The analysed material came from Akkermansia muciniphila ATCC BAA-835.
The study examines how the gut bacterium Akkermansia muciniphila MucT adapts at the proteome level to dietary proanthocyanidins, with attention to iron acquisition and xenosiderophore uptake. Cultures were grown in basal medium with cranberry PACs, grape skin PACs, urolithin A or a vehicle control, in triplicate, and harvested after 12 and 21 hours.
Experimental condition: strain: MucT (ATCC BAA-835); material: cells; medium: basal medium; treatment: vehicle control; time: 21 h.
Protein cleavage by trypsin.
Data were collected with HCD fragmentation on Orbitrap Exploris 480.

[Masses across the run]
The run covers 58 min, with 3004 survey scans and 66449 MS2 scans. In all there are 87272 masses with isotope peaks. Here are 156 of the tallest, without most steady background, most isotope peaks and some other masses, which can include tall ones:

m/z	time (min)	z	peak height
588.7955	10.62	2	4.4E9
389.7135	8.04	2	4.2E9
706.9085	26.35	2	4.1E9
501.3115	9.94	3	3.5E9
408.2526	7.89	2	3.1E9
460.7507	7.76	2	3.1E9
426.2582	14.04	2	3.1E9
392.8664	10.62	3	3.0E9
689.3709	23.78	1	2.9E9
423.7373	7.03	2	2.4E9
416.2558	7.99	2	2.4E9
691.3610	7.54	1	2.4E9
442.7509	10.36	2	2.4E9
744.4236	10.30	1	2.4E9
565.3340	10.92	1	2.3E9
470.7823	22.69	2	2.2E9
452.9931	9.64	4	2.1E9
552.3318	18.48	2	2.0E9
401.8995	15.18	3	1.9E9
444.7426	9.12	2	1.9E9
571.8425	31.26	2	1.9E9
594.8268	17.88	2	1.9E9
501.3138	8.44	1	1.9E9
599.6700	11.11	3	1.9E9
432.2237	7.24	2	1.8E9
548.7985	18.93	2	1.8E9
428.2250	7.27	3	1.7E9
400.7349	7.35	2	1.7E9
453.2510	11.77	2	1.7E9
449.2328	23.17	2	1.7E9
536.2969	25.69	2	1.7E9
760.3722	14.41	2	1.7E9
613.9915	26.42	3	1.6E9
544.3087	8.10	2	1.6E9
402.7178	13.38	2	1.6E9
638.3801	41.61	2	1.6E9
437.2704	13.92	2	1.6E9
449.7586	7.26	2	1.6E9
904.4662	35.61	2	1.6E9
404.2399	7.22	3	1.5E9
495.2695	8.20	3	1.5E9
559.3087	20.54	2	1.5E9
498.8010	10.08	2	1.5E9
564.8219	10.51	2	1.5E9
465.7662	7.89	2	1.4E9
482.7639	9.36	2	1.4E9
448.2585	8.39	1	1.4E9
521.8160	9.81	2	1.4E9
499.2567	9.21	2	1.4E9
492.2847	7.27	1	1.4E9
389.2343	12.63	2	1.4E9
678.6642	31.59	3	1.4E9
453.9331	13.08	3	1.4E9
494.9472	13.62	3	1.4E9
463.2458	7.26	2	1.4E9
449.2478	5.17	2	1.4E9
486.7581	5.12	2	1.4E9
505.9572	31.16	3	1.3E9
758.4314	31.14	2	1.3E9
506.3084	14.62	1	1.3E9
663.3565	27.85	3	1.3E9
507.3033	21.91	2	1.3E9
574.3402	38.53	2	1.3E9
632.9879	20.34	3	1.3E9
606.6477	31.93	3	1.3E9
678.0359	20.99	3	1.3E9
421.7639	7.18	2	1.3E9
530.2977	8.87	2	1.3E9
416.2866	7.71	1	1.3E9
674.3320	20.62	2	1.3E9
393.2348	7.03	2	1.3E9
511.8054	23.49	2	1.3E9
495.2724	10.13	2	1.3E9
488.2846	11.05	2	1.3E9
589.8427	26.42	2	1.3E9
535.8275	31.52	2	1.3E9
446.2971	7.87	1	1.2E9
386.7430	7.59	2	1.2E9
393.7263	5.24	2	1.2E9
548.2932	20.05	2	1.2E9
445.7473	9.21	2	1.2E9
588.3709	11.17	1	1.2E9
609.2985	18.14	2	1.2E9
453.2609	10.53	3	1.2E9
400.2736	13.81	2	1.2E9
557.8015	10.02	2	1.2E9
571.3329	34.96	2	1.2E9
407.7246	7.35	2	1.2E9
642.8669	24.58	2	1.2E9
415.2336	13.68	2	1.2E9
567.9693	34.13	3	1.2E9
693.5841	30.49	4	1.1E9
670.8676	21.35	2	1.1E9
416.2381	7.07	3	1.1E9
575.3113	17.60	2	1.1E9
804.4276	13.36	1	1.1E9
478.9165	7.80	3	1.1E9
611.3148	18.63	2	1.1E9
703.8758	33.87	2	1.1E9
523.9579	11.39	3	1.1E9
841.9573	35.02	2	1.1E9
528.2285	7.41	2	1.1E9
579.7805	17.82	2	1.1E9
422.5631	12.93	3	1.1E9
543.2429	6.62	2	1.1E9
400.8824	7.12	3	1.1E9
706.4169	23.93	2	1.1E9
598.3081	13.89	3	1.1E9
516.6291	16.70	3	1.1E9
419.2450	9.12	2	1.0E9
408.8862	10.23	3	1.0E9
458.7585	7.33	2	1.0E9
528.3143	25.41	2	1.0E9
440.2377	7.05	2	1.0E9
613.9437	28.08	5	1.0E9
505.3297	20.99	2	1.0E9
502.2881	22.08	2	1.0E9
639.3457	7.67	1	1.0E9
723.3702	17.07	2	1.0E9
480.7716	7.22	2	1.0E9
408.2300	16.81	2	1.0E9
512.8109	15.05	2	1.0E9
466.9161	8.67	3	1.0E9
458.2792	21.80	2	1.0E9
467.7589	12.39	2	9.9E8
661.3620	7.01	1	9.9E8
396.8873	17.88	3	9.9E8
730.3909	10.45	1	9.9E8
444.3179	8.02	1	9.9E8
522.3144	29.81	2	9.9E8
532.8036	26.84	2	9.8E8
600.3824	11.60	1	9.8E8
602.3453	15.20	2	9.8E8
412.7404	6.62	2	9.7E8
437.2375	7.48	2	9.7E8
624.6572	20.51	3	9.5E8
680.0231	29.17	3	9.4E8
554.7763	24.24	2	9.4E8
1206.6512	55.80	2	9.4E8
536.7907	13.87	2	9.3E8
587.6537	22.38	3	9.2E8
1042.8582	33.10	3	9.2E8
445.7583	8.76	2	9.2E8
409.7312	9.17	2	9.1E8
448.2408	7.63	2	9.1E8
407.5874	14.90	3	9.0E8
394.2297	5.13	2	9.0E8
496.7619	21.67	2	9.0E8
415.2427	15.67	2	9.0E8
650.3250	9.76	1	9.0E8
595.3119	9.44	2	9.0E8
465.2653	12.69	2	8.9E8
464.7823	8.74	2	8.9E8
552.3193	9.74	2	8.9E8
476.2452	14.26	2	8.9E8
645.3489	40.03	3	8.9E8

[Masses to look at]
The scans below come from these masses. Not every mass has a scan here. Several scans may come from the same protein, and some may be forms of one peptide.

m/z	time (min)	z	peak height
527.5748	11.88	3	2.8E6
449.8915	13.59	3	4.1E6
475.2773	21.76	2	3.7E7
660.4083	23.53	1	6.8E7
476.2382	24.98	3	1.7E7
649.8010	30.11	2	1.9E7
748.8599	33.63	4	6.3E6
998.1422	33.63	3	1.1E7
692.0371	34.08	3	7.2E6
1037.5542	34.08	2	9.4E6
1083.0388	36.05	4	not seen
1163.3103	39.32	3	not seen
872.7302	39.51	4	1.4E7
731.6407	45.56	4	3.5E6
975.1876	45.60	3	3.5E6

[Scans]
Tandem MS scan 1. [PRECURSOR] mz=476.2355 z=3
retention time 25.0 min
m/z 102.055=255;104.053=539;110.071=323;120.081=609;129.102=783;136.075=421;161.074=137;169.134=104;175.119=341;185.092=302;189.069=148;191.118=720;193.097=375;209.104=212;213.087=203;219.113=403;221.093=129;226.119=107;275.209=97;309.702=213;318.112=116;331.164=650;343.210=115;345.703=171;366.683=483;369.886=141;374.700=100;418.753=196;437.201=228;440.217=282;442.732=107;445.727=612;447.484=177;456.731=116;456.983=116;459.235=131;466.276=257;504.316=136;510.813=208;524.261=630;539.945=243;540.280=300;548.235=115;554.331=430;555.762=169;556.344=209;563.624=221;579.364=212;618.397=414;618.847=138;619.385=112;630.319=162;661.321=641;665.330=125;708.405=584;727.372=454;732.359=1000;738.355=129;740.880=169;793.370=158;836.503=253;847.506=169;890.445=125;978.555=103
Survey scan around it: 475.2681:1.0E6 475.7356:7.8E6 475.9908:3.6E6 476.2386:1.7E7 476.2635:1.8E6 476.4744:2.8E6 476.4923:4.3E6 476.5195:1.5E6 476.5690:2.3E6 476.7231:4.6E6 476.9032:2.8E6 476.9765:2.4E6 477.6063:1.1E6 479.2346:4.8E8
Assignment: MGMEMGTAPFVKK
Probability: 90%
Source protein: Glycosyl transferase family 51 (Amuc_2122, B2UPQ3)
Interpreted peaks:
mz,ion
275.209,y2+
618.397,y5+
309.702,y5++
847.506,y8+
978.555,y9+
189.069,b2+
129.102,y1-H2O+
504.316,y4-NH3+
161.074,a2+
102.055,imm(E)
104.053,imm(M)
120.081,imm(F)

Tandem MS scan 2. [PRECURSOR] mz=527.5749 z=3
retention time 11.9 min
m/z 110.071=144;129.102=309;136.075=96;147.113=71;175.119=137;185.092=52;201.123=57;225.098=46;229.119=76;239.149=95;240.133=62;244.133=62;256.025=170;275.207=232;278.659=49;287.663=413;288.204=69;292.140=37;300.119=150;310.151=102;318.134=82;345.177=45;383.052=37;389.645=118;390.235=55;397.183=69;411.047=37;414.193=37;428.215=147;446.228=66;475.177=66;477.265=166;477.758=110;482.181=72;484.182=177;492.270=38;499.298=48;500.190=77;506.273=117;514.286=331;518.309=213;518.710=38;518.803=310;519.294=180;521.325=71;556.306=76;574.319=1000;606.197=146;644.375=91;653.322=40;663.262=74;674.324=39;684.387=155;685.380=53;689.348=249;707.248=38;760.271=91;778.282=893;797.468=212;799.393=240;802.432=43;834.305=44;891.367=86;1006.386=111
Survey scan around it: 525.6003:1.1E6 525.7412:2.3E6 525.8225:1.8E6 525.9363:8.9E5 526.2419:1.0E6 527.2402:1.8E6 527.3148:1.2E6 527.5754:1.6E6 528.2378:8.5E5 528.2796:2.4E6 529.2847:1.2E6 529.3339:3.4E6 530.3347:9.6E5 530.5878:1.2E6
Assignment: ATHSCYDIDPSDKK with an M+1 precursor
Probability: 99%
Source protein: Glycosyl transferase family 51 (Amuc_2122, B2UPQ3)
Interpreted peaks:
mz,ion
147.113,y1+
275.207,y2+
390.235,y3+
477.265,y4+
574.319,y5+
287.663,y5++
689.348,y6+
345.177,y6++
802.432,y7+
310.151,b3+
397.183,b4+
500.190,b5+
778.282,b7+
389.645,b7++
891.367,b8+
1006.386,b9+
129.102,y1-H2O+
556.306,y5-H2O+
278.659,y5-H2O++
292.140,b3-H2O+
482.181,b5-H2O+
760.271,b7-H2O+
185.092,internal PS
201.123,internal DI-CO
225.098,internal HS
229.119,internal DI
300.119,internal DPS
428.215,internal PSDK
110.071,imm(H)
136.075,imm(Y)

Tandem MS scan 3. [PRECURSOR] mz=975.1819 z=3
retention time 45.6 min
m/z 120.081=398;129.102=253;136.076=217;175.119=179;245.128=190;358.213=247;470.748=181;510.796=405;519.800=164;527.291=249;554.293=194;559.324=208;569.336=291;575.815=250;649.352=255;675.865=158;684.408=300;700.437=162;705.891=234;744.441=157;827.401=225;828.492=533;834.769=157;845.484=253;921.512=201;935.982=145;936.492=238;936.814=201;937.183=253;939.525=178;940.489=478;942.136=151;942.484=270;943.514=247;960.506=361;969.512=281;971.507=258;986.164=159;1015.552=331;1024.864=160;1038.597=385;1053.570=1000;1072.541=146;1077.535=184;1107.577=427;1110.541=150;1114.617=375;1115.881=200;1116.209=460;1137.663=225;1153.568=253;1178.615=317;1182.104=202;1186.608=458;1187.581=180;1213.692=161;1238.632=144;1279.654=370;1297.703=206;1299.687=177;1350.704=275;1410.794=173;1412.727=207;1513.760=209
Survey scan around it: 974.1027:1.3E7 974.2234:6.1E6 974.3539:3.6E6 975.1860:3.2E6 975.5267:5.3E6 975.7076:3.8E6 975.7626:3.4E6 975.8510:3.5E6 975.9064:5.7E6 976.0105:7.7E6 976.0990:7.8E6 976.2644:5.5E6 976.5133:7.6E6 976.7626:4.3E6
Assignment: DGARPTGTAILPFLYATAFDTGKSPVTR
Probability: 99%
Source protein: Glycosyl transferase family 51 (Amuc_2122, B2UPQ3)
Interpreted peaks:
mz,ion
175.119,y1+
559.324,y5+
744.441,y7+
845.484,y8+
960.506,y9+
1107.577,y10+
554.293,y10++
1178.615,y11+
1279.654,y12+
1350.704,y13+
675.865,y13++
1513.760,y14+
935.982,y17++
827.401,b9+
940.489,b10+
470.748,b10++
1053.570,b11+
527.291,b11++
575.815,b12++
1297.703,b13+
649.352,b13++
1410.794,b14+
705.891,b14++
358.213,y3-NH3+
942.484,y9-H2O+
1110.541,b22-NH3++
969.512,precursor-NH3+++
245.128,internal PF
120.081,imm(F)
136.076,imm(Y)
936.492,y17++ iso1

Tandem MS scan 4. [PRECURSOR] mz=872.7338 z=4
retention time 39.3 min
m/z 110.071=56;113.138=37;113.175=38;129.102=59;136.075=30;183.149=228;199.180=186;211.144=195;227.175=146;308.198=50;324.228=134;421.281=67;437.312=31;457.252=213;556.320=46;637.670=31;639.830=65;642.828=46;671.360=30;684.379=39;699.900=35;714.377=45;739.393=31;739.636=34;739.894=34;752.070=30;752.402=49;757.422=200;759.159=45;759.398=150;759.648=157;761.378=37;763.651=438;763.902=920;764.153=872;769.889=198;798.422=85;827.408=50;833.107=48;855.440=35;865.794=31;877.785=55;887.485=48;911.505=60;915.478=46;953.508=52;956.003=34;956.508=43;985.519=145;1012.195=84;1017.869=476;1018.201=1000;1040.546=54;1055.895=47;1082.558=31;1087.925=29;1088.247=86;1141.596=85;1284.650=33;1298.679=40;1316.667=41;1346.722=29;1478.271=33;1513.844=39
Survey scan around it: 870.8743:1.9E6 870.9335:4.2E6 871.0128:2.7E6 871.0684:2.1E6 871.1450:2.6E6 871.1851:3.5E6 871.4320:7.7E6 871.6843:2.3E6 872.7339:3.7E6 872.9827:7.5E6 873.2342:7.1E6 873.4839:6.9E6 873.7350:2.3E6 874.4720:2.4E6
Assignment: ILPLPPILPTRPILQGDDPYHTELNQVPANR
Probability: 99%
Source protein: Glycosyl transferase family 51 (Amuc_2122, B2UPQ3)
Interpreted peaks:
mz,ion
457.252,y4+
556.320,y5+
684.379,y6+
798.422,y7+
911.505,y8+
1040.546,y9+
1141.596,y10+
639.830,y11++
769.889,y13++
827.408,y14++
877.785,y23+++
915.478,y24+++
985.519,y26+++
1017.869,y27+++
1087.925,y29+++
227.175,b2+
324.228,b3+
437.312,b4+
761.378,y13-NH3++
199.180,a2+
308.198,internal PLP
421.281,internal LPLP
110.071,imm(H)
136.075,imm(Y)
1018.201,y27+++ iso1

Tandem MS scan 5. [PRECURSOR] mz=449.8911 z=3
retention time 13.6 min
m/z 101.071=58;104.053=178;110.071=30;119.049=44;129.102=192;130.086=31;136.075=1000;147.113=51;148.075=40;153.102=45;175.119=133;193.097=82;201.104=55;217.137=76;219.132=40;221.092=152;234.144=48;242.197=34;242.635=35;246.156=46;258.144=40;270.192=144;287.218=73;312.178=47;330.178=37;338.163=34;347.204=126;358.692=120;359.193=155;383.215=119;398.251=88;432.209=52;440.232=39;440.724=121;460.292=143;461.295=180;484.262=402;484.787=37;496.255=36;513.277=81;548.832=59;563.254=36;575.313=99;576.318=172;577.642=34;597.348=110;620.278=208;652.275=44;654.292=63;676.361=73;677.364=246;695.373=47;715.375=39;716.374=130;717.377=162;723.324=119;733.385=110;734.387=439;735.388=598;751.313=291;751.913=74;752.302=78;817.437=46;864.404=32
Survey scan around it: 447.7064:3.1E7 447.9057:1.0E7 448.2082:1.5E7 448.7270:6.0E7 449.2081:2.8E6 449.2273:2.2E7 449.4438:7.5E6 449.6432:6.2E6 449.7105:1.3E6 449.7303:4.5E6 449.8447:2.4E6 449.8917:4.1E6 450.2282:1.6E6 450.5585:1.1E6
Assignment: NRYEGMITAHR
Probability: 99%
Source protein: Glycosyl transferase family 51 (Amuc_2122, B2UPQ3)
Interpreted peaks:
mz,ion
175.119,y1+
312.178,y2+
383.215,y3+
484.262,y4+
242.635,y4++
597.348,y5+
563.254,b4+
620.278,b5+
751.313,b6+
864.404,b7+
723.324,a6+
104.053,imm(M)
110.071,imm(H)
136.075,imm(Y)
Apparently also in the isolation window: YGTDLTAR (2+, m/z 448.73): b2+ 221.092, y2+ 246.156, y3+ 347.204, y5+ 575.313, y6+ 676.361, y7+ 733.385

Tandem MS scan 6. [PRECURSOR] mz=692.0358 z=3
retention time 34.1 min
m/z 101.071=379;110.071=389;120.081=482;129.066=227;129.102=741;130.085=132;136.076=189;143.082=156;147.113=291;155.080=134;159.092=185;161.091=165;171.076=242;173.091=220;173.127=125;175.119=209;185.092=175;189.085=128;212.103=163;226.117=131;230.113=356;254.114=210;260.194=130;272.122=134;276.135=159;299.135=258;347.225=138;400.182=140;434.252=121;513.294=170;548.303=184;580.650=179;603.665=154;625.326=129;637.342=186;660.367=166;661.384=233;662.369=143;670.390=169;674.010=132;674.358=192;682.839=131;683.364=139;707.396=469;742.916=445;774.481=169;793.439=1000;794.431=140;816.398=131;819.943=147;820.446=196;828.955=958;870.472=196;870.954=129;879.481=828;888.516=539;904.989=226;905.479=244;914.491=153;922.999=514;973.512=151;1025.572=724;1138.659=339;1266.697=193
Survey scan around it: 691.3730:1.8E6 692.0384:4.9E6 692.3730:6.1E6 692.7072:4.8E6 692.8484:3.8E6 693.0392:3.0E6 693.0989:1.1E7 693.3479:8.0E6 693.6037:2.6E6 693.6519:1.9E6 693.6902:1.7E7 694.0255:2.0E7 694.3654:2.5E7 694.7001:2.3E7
Assignment: GATSTATAFQLHNILNSSLK
Probability: 99%
Source protein: Glycosyl transferase family 51 (Amuc_2122, B2UPQ3)
Interpreted peaks:
mz,ion
147.113,y1+
260.194,y2+
347.225,y3+
548.303,y5+
661.384,y6+
774.481,y7+
888.516,y8+
1025.572,y9+
513.294,y9++
1138.659,y10+
707.396,y12++
742.916,y13++
793.439,y14++
828.955,y15++
879.481,y16++
922.999,y17++
973.512,y18++
129.066,b2+
230.113,b3+
129.102,y1-H2O+
130.085,y1-NH3+
819.943,y15-H2O++
820.446,y15-NH3++
870.472,y16-H2O++
914.491,y17-NH3++
212.103,b3-H2O+
299.135,b4-H2O+
400.182,b5-H2O+
101.071,a2+
155.080,internal AT-H2O
161.091,internal TS-CO
171.076,internal TS-H2O
173.091,internal AT
189.085,internal TS
276.135,internal FQ
110.071,imm(H)
120.081,imm(F)

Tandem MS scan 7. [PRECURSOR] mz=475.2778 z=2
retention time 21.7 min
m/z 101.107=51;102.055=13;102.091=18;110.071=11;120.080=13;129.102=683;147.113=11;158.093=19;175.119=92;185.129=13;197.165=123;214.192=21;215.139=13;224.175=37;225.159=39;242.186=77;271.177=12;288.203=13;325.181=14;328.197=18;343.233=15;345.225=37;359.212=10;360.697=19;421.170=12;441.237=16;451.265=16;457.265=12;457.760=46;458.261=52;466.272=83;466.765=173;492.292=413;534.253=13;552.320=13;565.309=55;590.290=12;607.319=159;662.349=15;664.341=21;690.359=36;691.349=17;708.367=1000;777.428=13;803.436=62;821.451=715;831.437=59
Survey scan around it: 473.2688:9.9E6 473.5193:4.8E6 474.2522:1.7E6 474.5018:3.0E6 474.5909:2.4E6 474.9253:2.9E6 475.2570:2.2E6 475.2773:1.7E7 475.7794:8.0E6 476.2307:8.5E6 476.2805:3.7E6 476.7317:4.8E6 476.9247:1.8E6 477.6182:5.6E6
Assignment: KLTDFGIR
Probability: 99%
Source protein: Glycosyl transferase family 51 (Amuc_2122, B2UPQ3)
Interpreted peaks:
mz,ion
175.119,y1+
288.203,y2+
345.225,y3+
492.292,y4+
607.319,y5+
708.367,y6+
821.451,y7+
242.186,b2+
343.233,b3+
458.261,b4+
662.349,b6+
158.093,y1-NH3+
271.177,y2-NH3+
328.197,y3-NH3+
590.290,y5-NH3+
690.359,y6-H2O+
803.436,y7-H2O+
224.175,b2-H2O+
225.159,b2-NH3+
441.237,b4-NH3+
101.107,a1+
214.192,a2+
466.272,precursor-H2O++
466.765,precursor-NH3++
215.139,internal LT
421.170,internal TDFG
120.080,imm(F)

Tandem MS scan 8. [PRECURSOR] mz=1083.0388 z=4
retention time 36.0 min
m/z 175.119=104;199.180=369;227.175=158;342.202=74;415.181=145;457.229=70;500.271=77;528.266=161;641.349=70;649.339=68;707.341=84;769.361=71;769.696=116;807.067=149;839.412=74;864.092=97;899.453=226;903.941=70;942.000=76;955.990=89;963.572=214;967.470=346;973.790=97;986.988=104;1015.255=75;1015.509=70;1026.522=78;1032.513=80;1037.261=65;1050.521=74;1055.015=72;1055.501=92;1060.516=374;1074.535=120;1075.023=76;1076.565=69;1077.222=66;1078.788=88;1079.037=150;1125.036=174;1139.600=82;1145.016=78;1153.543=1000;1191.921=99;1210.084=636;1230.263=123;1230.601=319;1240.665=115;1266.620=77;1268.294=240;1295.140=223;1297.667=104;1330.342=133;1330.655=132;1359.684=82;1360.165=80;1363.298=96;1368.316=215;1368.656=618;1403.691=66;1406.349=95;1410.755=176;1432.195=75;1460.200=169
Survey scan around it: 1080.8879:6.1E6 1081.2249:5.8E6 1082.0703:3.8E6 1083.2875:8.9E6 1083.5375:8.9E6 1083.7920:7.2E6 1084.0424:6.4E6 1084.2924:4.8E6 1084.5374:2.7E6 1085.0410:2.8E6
Assignment: ILDDAIDNRLTGIGGSEGILGEWGAENSKNRYEGMITAHR
Probability: 90%
Source protein: Glycosyl transferase family 51 (Amuc_2122, B2UPQ3)
Interpreted peaks:
mz,ion
175.119,y1+
967.470,y17++
1060.516,y18++
707.341,y18+++
1125.036,y19++
1153.543,y20++
769.361,y20+++
1210.084,y21++
807.067,y21+++
1266.620,y22++
1295.140,y23++
1460.200,y27++
973.790,y27+++
1191.921,y33+++
1230.263,y34+++
1368.316,y38+++
227.175,b2+
342.202,b3+
457.229,b4+
528.266,b5+
641.349,b6+
1026.522,b9+
1139.600,b10+
1240.665,b11+
1297.667,b12+
649.339,b12++
1410.755,b13+
899.453,b18++
955.990,b19++
1330.655,y11-NH3+
1145.016,y20-NH3++
199.180,a2+
500.271,a5+
1078.788,precursor-NH3++++
415.181,internal LDDA
769.696,y20+++ iso1
1079.037,precursor-NH3++++ iso1
1230.601,y34+++ iso1
1368.656,y38+++ iso1

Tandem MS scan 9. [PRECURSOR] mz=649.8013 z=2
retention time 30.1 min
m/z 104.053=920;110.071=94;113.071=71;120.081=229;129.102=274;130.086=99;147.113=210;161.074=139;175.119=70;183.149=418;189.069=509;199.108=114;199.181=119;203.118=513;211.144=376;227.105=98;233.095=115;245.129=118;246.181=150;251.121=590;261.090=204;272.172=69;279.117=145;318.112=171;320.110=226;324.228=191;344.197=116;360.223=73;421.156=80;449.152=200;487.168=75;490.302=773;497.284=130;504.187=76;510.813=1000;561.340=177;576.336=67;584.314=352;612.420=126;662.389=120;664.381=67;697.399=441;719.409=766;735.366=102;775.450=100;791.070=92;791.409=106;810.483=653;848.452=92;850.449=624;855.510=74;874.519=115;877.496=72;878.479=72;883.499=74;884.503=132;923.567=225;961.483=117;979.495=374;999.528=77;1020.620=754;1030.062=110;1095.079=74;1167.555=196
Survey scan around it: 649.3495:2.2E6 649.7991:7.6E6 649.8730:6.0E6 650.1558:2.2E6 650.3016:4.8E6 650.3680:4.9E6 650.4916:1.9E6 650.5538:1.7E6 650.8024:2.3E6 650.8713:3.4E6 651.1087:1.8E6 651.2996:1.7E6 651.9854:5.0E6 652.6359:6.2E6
Relative to scan 1, this peptide measures about 128.10 Da lighter. Recurring here: scan 1's b2+. Shifted by that mass: scan 1's y2+ to 147.113 (y1+ here), y5+ to 490.302 (y4+ here), y8+ to 719.409 (y7+ here), y9+ to 850.449 (y8+ here).
Assignment: MGMEMGTAPFVK
Probability: 99%
Source protein: Glycosyl transferase family 51 (Amuc_2122, B2UPQ3)
Interpreted peaks:
mz,ion
147.113,y1+
246.181,y2+
490.302,y4+
561.340,y5+
662.389,y6+
719.409,y7+
850.449,y8+
979.495,y9+
1167.555,y11+
189.069,b2+
320.110,b3+
449.152,b4+
129.102,y1-H2O+
130.086,y1-NH3+
961.483,y9-H2O+
161.074,a2+
421.156,a4+
318.112,internal GME
344.197,internal PFV
104.053,imm(M)
120.081,imm(F)
Apparently also in the isolation window: FMPLLLSHNVK (2+, m/z 649.87): b2+ 279.117, y3+ 360.223, y4+ 497.284, y5+ 584.314, y6+ 697.399, y7+ 810.483, y8+ 923.567, y9+ 1020.620

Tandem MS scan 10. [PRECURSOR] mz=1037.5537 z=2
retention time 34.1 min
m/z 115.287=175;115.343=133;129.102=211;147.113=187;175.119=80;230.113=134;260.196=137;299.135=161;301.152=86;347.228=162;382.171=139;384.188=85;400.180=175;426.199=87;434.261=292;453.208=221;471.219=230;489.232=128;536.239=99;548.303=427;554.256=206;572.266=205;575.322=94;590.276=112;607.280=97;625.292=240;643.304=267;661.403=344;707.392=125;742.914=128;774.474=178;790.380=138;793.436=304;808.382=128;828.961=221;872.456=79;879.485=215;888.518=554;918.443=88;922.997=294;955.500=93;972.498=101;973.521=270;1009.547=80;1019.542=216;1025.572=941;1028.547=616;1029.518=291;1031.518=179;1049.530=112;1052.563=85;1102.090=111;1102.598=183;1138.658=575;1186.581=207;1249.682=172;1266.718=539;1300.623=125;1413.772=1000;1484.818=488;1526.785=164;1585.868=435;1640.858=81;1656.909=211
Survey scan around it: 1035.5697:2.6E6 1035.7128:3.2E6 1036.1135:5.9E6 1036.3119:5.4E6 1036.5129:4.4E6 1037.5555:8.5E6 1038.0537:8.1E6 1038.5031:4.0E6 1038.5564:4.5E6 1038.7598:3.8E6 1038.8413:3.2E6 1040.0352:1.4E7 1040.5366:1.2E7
Same neutral mass as scan 6, at another charge and at about the same time. Recurring here: scan 6's y10+, y12++, y13++, y14++, y15++, y16++, y17++ and y18++.
Assignment: GATSTATAFQLHNILNSSLK
Probability: 99%
Source protein: Glycosyl transferase family 51 (Amuc_2122, B2UPQ3)
Interpreted peaks:
mz,ion
147.113,y1+
260.196,y2+
347.228,y3+
434.261,y4+
548.303,y5+
774.474,y7+
888.518,y8+
1025.572,y9+
1138.658,y10+
1266.718,y11+
1413.772,y12+
707.392,y12++
1484.818,y13+
742.914,y13++
1585.868,y14+
793.436,y14++
1656.909,y15+
828.961,y15++
879.485,y16++
922.997,y17++
973.521,y18++
230.113,b3+
489.232,b6+
590.276,b7+
808.382,b9+
1049.530,b11+
1186.581,b12+
1300.623,b13+
1526.785,b15+
1640.858,b16+
129.102,y1-H2O+
1249.682,y11-NH3+
299.135,b4-H2O+
400.180,b5-H2O+
471.219,b6-H2O+
572.266,b7-H2O+
643.304,b8-H2O+
790.380,b9-H2O+
918.443,b10-H2O+
1031.518,b11-H2O+
955.500,b19-H2O++
1028.547,precursor-H2O++

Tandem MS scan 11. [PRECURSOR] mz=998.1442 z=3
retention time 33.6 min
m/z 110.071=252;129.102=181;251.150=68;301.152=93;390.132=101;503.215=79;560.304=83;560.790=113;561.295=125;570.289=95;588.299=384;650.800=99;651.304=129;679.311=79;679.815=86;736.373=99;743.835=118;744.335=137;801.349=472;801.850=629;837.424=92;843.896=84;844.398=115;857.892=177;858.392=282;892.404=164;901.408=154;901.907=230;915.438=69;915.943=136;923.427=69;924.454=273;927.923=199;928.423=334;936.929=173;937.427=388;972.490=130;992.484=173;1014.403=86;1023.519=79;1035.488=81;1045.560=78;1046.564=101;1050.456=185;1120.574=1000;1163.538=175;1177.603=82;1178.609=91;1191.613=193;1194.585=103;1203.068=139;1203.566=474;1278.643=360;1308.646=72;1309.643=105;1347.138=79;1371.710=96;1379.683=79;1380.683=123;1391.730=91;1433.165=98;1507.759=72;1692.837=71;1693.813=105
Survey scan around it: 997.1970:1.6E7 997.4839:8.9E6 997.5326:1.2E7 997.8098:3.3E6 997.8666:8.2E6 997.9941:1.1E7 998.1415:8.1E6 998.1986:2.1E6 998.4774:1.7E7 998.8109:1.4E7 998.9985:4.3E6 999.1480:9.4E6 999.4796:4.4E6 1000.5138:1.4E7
Assignment: KGDSSLPFCDLHGEDISAPVSTFTAQNR
Probability: 99%
Source protein: Glycosyl transferase family 51 (Amuc_2122, B2UPQ3)
Interpreted peaks:
mz,ion
736.373,y6+
837.424,y7+
924.454,y8+
1023.519,y9+
1120.574,y10+
560.790,y10++
1191.613,y11+
1278.643,y12+
1391.730,y13+
915.438,y17++
1203.068,y22++
301.152,b3+
588.299,b6+
1050.456,b10+
1163.538,b11+
650.800,b12++
679.311,b13++
743.835,b14++
801.349,b15++
857.892,b16++
901.408,b17++
936.929,b18++
570.289,b6-H2O+
892.404,b17-H2O++
927.923,b18-H2O++
560.304,a6+
251.150,internal LH
110.071,imm(H)
561.295,y10++ iso1
651.304,b12++ iso1
679.815,b13++ iso1
744.335,b14++ iso1
801.850,b15++ iso1
858.392,b16++ iso1
901.907,b17++ iso1
915.943,y17++ iso1
928.423,b18-H2O++ iso1

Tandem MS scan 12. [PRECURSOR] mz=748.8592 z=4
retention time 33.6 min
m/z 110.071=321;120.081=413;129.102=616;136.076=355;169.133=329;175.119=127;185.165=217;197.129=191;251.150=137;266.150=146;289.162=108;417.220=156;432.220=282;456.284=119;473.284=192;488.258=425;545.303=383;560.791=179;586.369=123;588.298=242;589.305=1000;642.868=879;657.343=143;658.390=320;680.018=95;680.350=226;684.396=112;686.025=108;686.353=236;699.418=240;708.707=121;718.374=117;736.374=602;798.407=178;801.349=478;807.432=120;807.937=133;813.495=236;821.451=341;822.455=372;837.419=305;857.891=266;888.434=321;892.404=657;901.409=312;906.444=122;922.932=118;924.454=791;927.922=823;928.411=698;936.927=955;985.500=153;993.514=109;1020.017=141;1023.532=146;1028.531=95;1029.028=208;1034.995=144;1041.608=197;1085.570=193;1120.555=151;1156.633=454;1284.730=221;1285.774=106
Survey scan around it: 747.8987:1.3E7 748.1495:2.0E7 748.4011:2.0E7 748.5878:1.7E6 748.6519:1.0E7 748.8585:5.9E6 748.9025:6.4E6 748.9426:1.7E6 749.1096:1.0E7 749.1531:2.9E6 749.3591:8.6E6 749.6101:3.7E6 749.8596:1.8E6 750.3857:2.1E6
Same neutral mass as scan 11, in a different charge state and at about the same time. Shared peaks include scan 11's b16++, b17++, b18++, y6+, y7+, y8+, y9+ and y10++.
Assignment: KGDSSLPFCDLHGEDISAPVSTFTAQNR
Probability: 99%
Source protein: Glycosyl transferase family 51 (Amuc_2122, B2UPQ3)
Interpreted peaks:
mz,ion
175.119,y1+
289.162,y2+
417.220,y3+
488.258,y4+
589.305,y5+
736.374,y6+
837.419,y7+
924.454,y8+
1023.532,y9+
560.791,y10++
588.298,b6+
801.349,b15++
857.891,b16++
901.409,b17++
936.927,b18++
1034.995,b20++
906.444,y8-H2O+
892.404,b17-H2O++
927.922,b18-H2O++
928.411,b18-NH3++
169.133,internal PV-CO
197.129,internal PV
251.150,internal LH
110.071,imm(H)
120.081,imm(F)
Apparently also in the isolation window: VIKDLDNLLALNR (2+, m/z 748.94): b4+ 456.284, y4+ 473.284, y5+ 586.369, b6+ 684.396, y7+ 813.495, y9+ 1041.608, y10+ 1156.633, y11+ 1284.730

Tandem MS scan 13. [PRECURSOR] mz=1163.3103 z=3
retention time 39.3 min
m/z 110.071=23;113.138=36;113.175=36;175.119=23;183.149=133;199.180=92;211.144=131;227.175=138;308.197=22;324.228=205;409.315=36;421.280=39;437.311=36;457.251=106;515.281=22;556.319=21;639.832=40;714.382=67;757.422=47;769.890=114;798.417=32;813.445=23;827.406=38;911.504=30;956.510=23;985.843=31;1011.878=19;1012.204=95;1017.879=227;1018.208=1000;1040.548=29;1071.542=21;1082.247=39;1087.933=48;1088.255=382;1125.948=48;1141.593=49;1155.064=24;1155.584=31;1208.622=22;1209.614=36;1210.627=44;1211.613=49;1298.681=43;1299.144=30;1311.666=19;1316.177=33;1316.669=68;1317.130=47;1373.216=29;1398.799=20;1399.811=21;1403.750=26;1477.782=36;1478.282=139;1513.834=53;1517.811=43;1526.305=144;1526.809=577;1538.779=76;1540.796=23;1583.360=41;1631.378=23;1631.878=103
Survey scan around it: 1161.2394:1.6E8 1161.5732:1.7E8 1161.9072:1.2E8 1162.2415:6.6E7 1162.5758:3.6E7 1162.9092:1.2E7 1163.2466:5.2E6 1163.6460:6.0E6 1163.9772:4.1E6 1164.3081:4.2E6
The same neutral mass as scan 4, at another charge and at about the same time. The peaks in common include that scan's y5+, y7+, y8+, y9+, y10+, y11++, y13++ and y14++.
Assignment: ILPLPPILPTRPILQGDDPYHTELNQVPANR
Probability: 99%
Source protein: Glycosyl transferase family 51 (Amuc_2122, B2UPQ3)
Interpreted peaks:
mz,ion
175.119,y1+
457.251,y4+
556.319,y5+
798.417,y7+
911.504,y8+
1040.548,y9+
1141.593,y10+
639.832,y11++
1538.779,y13+
769.890,y13++
827.406,y14++
1316.177,y23++
1477.782,y26++
1526.305,y27++
1631.378,y29++
227.175,b2+
324.228,b3+
437.311,b4+
199.180,a2+
409.315,a4+
308.197,internal PLP
421.280,internal LPLP
110.071,imm(H)
1316.669,y23++ iso1

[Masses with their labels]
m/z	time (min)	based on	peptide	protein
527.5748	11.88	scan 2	ATHSCYDIDPSDKK with an M+1 precursor	Glycosyl transferase family 51 (B2UPQ3)
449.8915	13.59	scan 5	NRYEGMITAHR	Glycosyl transferase family 51 (B2UPQ3)
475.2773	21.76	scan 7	KLTDFGIR	Glycosyl transferase family 51 (B2UPQ3)
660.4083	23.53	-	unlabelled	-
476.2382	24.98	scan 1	MGMEMGTAPFVKK	Glycosyl transferase family 51 (B2UPQ3)
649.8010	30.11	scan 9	MGMEMGTAPFVK	Glycosyl transferase family 51 (B2UPQ3)
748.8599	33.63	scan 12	KGDSSLPFCDLHGEDISAPVSTFTAQNR	Glycosyl transferase family 51 (B2UPQ3)
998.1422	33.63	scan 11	KGDSSLPFCDLHGEDISAPVSTFTAQNR	Glycosyl transferase family 51 (B2UPQ3)
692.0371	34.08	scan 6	GATSTATAFQLHNILNSSLK	Glycosyl transferase family 51 (B2UPQ3)
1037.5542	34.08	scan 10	GATSTATAFQLHNILNSSLK	Glycosyl transferase family 51 (B2UPQ3)
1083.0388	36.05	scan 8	ILDDAIDNRLTGIGGSEGILGEWGAENSKNRYEGMITAHR	Glycosyl transferase family 51 (B2UPQ3)
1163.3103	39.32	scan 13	ILPLPPILPTRPILQGDDPYHTELNQVPANR	Glycosyl transferase family 51 (B2UPQ3)
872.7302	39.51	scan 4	ILPLPPILPTRPILQGDDPYHTELNQVPANR	Glycosyl transferase family 51 (B2UPQ3)
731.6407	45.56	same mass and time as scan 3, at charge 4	DGARPTGTAILPFLYATAFDTGKSPVTR	Glycosyl transferase family 51 (B2UPQ3)
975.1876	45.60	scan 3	DGARPTGTAILPFLYATAFDTGKSPVTR	Glycosyl transferase family 51 (B2UPQ3)

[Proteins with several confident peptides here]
- Scans 1, 2, 3, 4, 5, 6, 7, 8, 9, 10, 11, 12 and 13: 10 peptides of Glycosyl transferase family 51 (Amuc_2122, B2UPQ3). These scans cover residues 396-463, 476-495, 575-594, 697-710 and 722-780 of its 829 residues.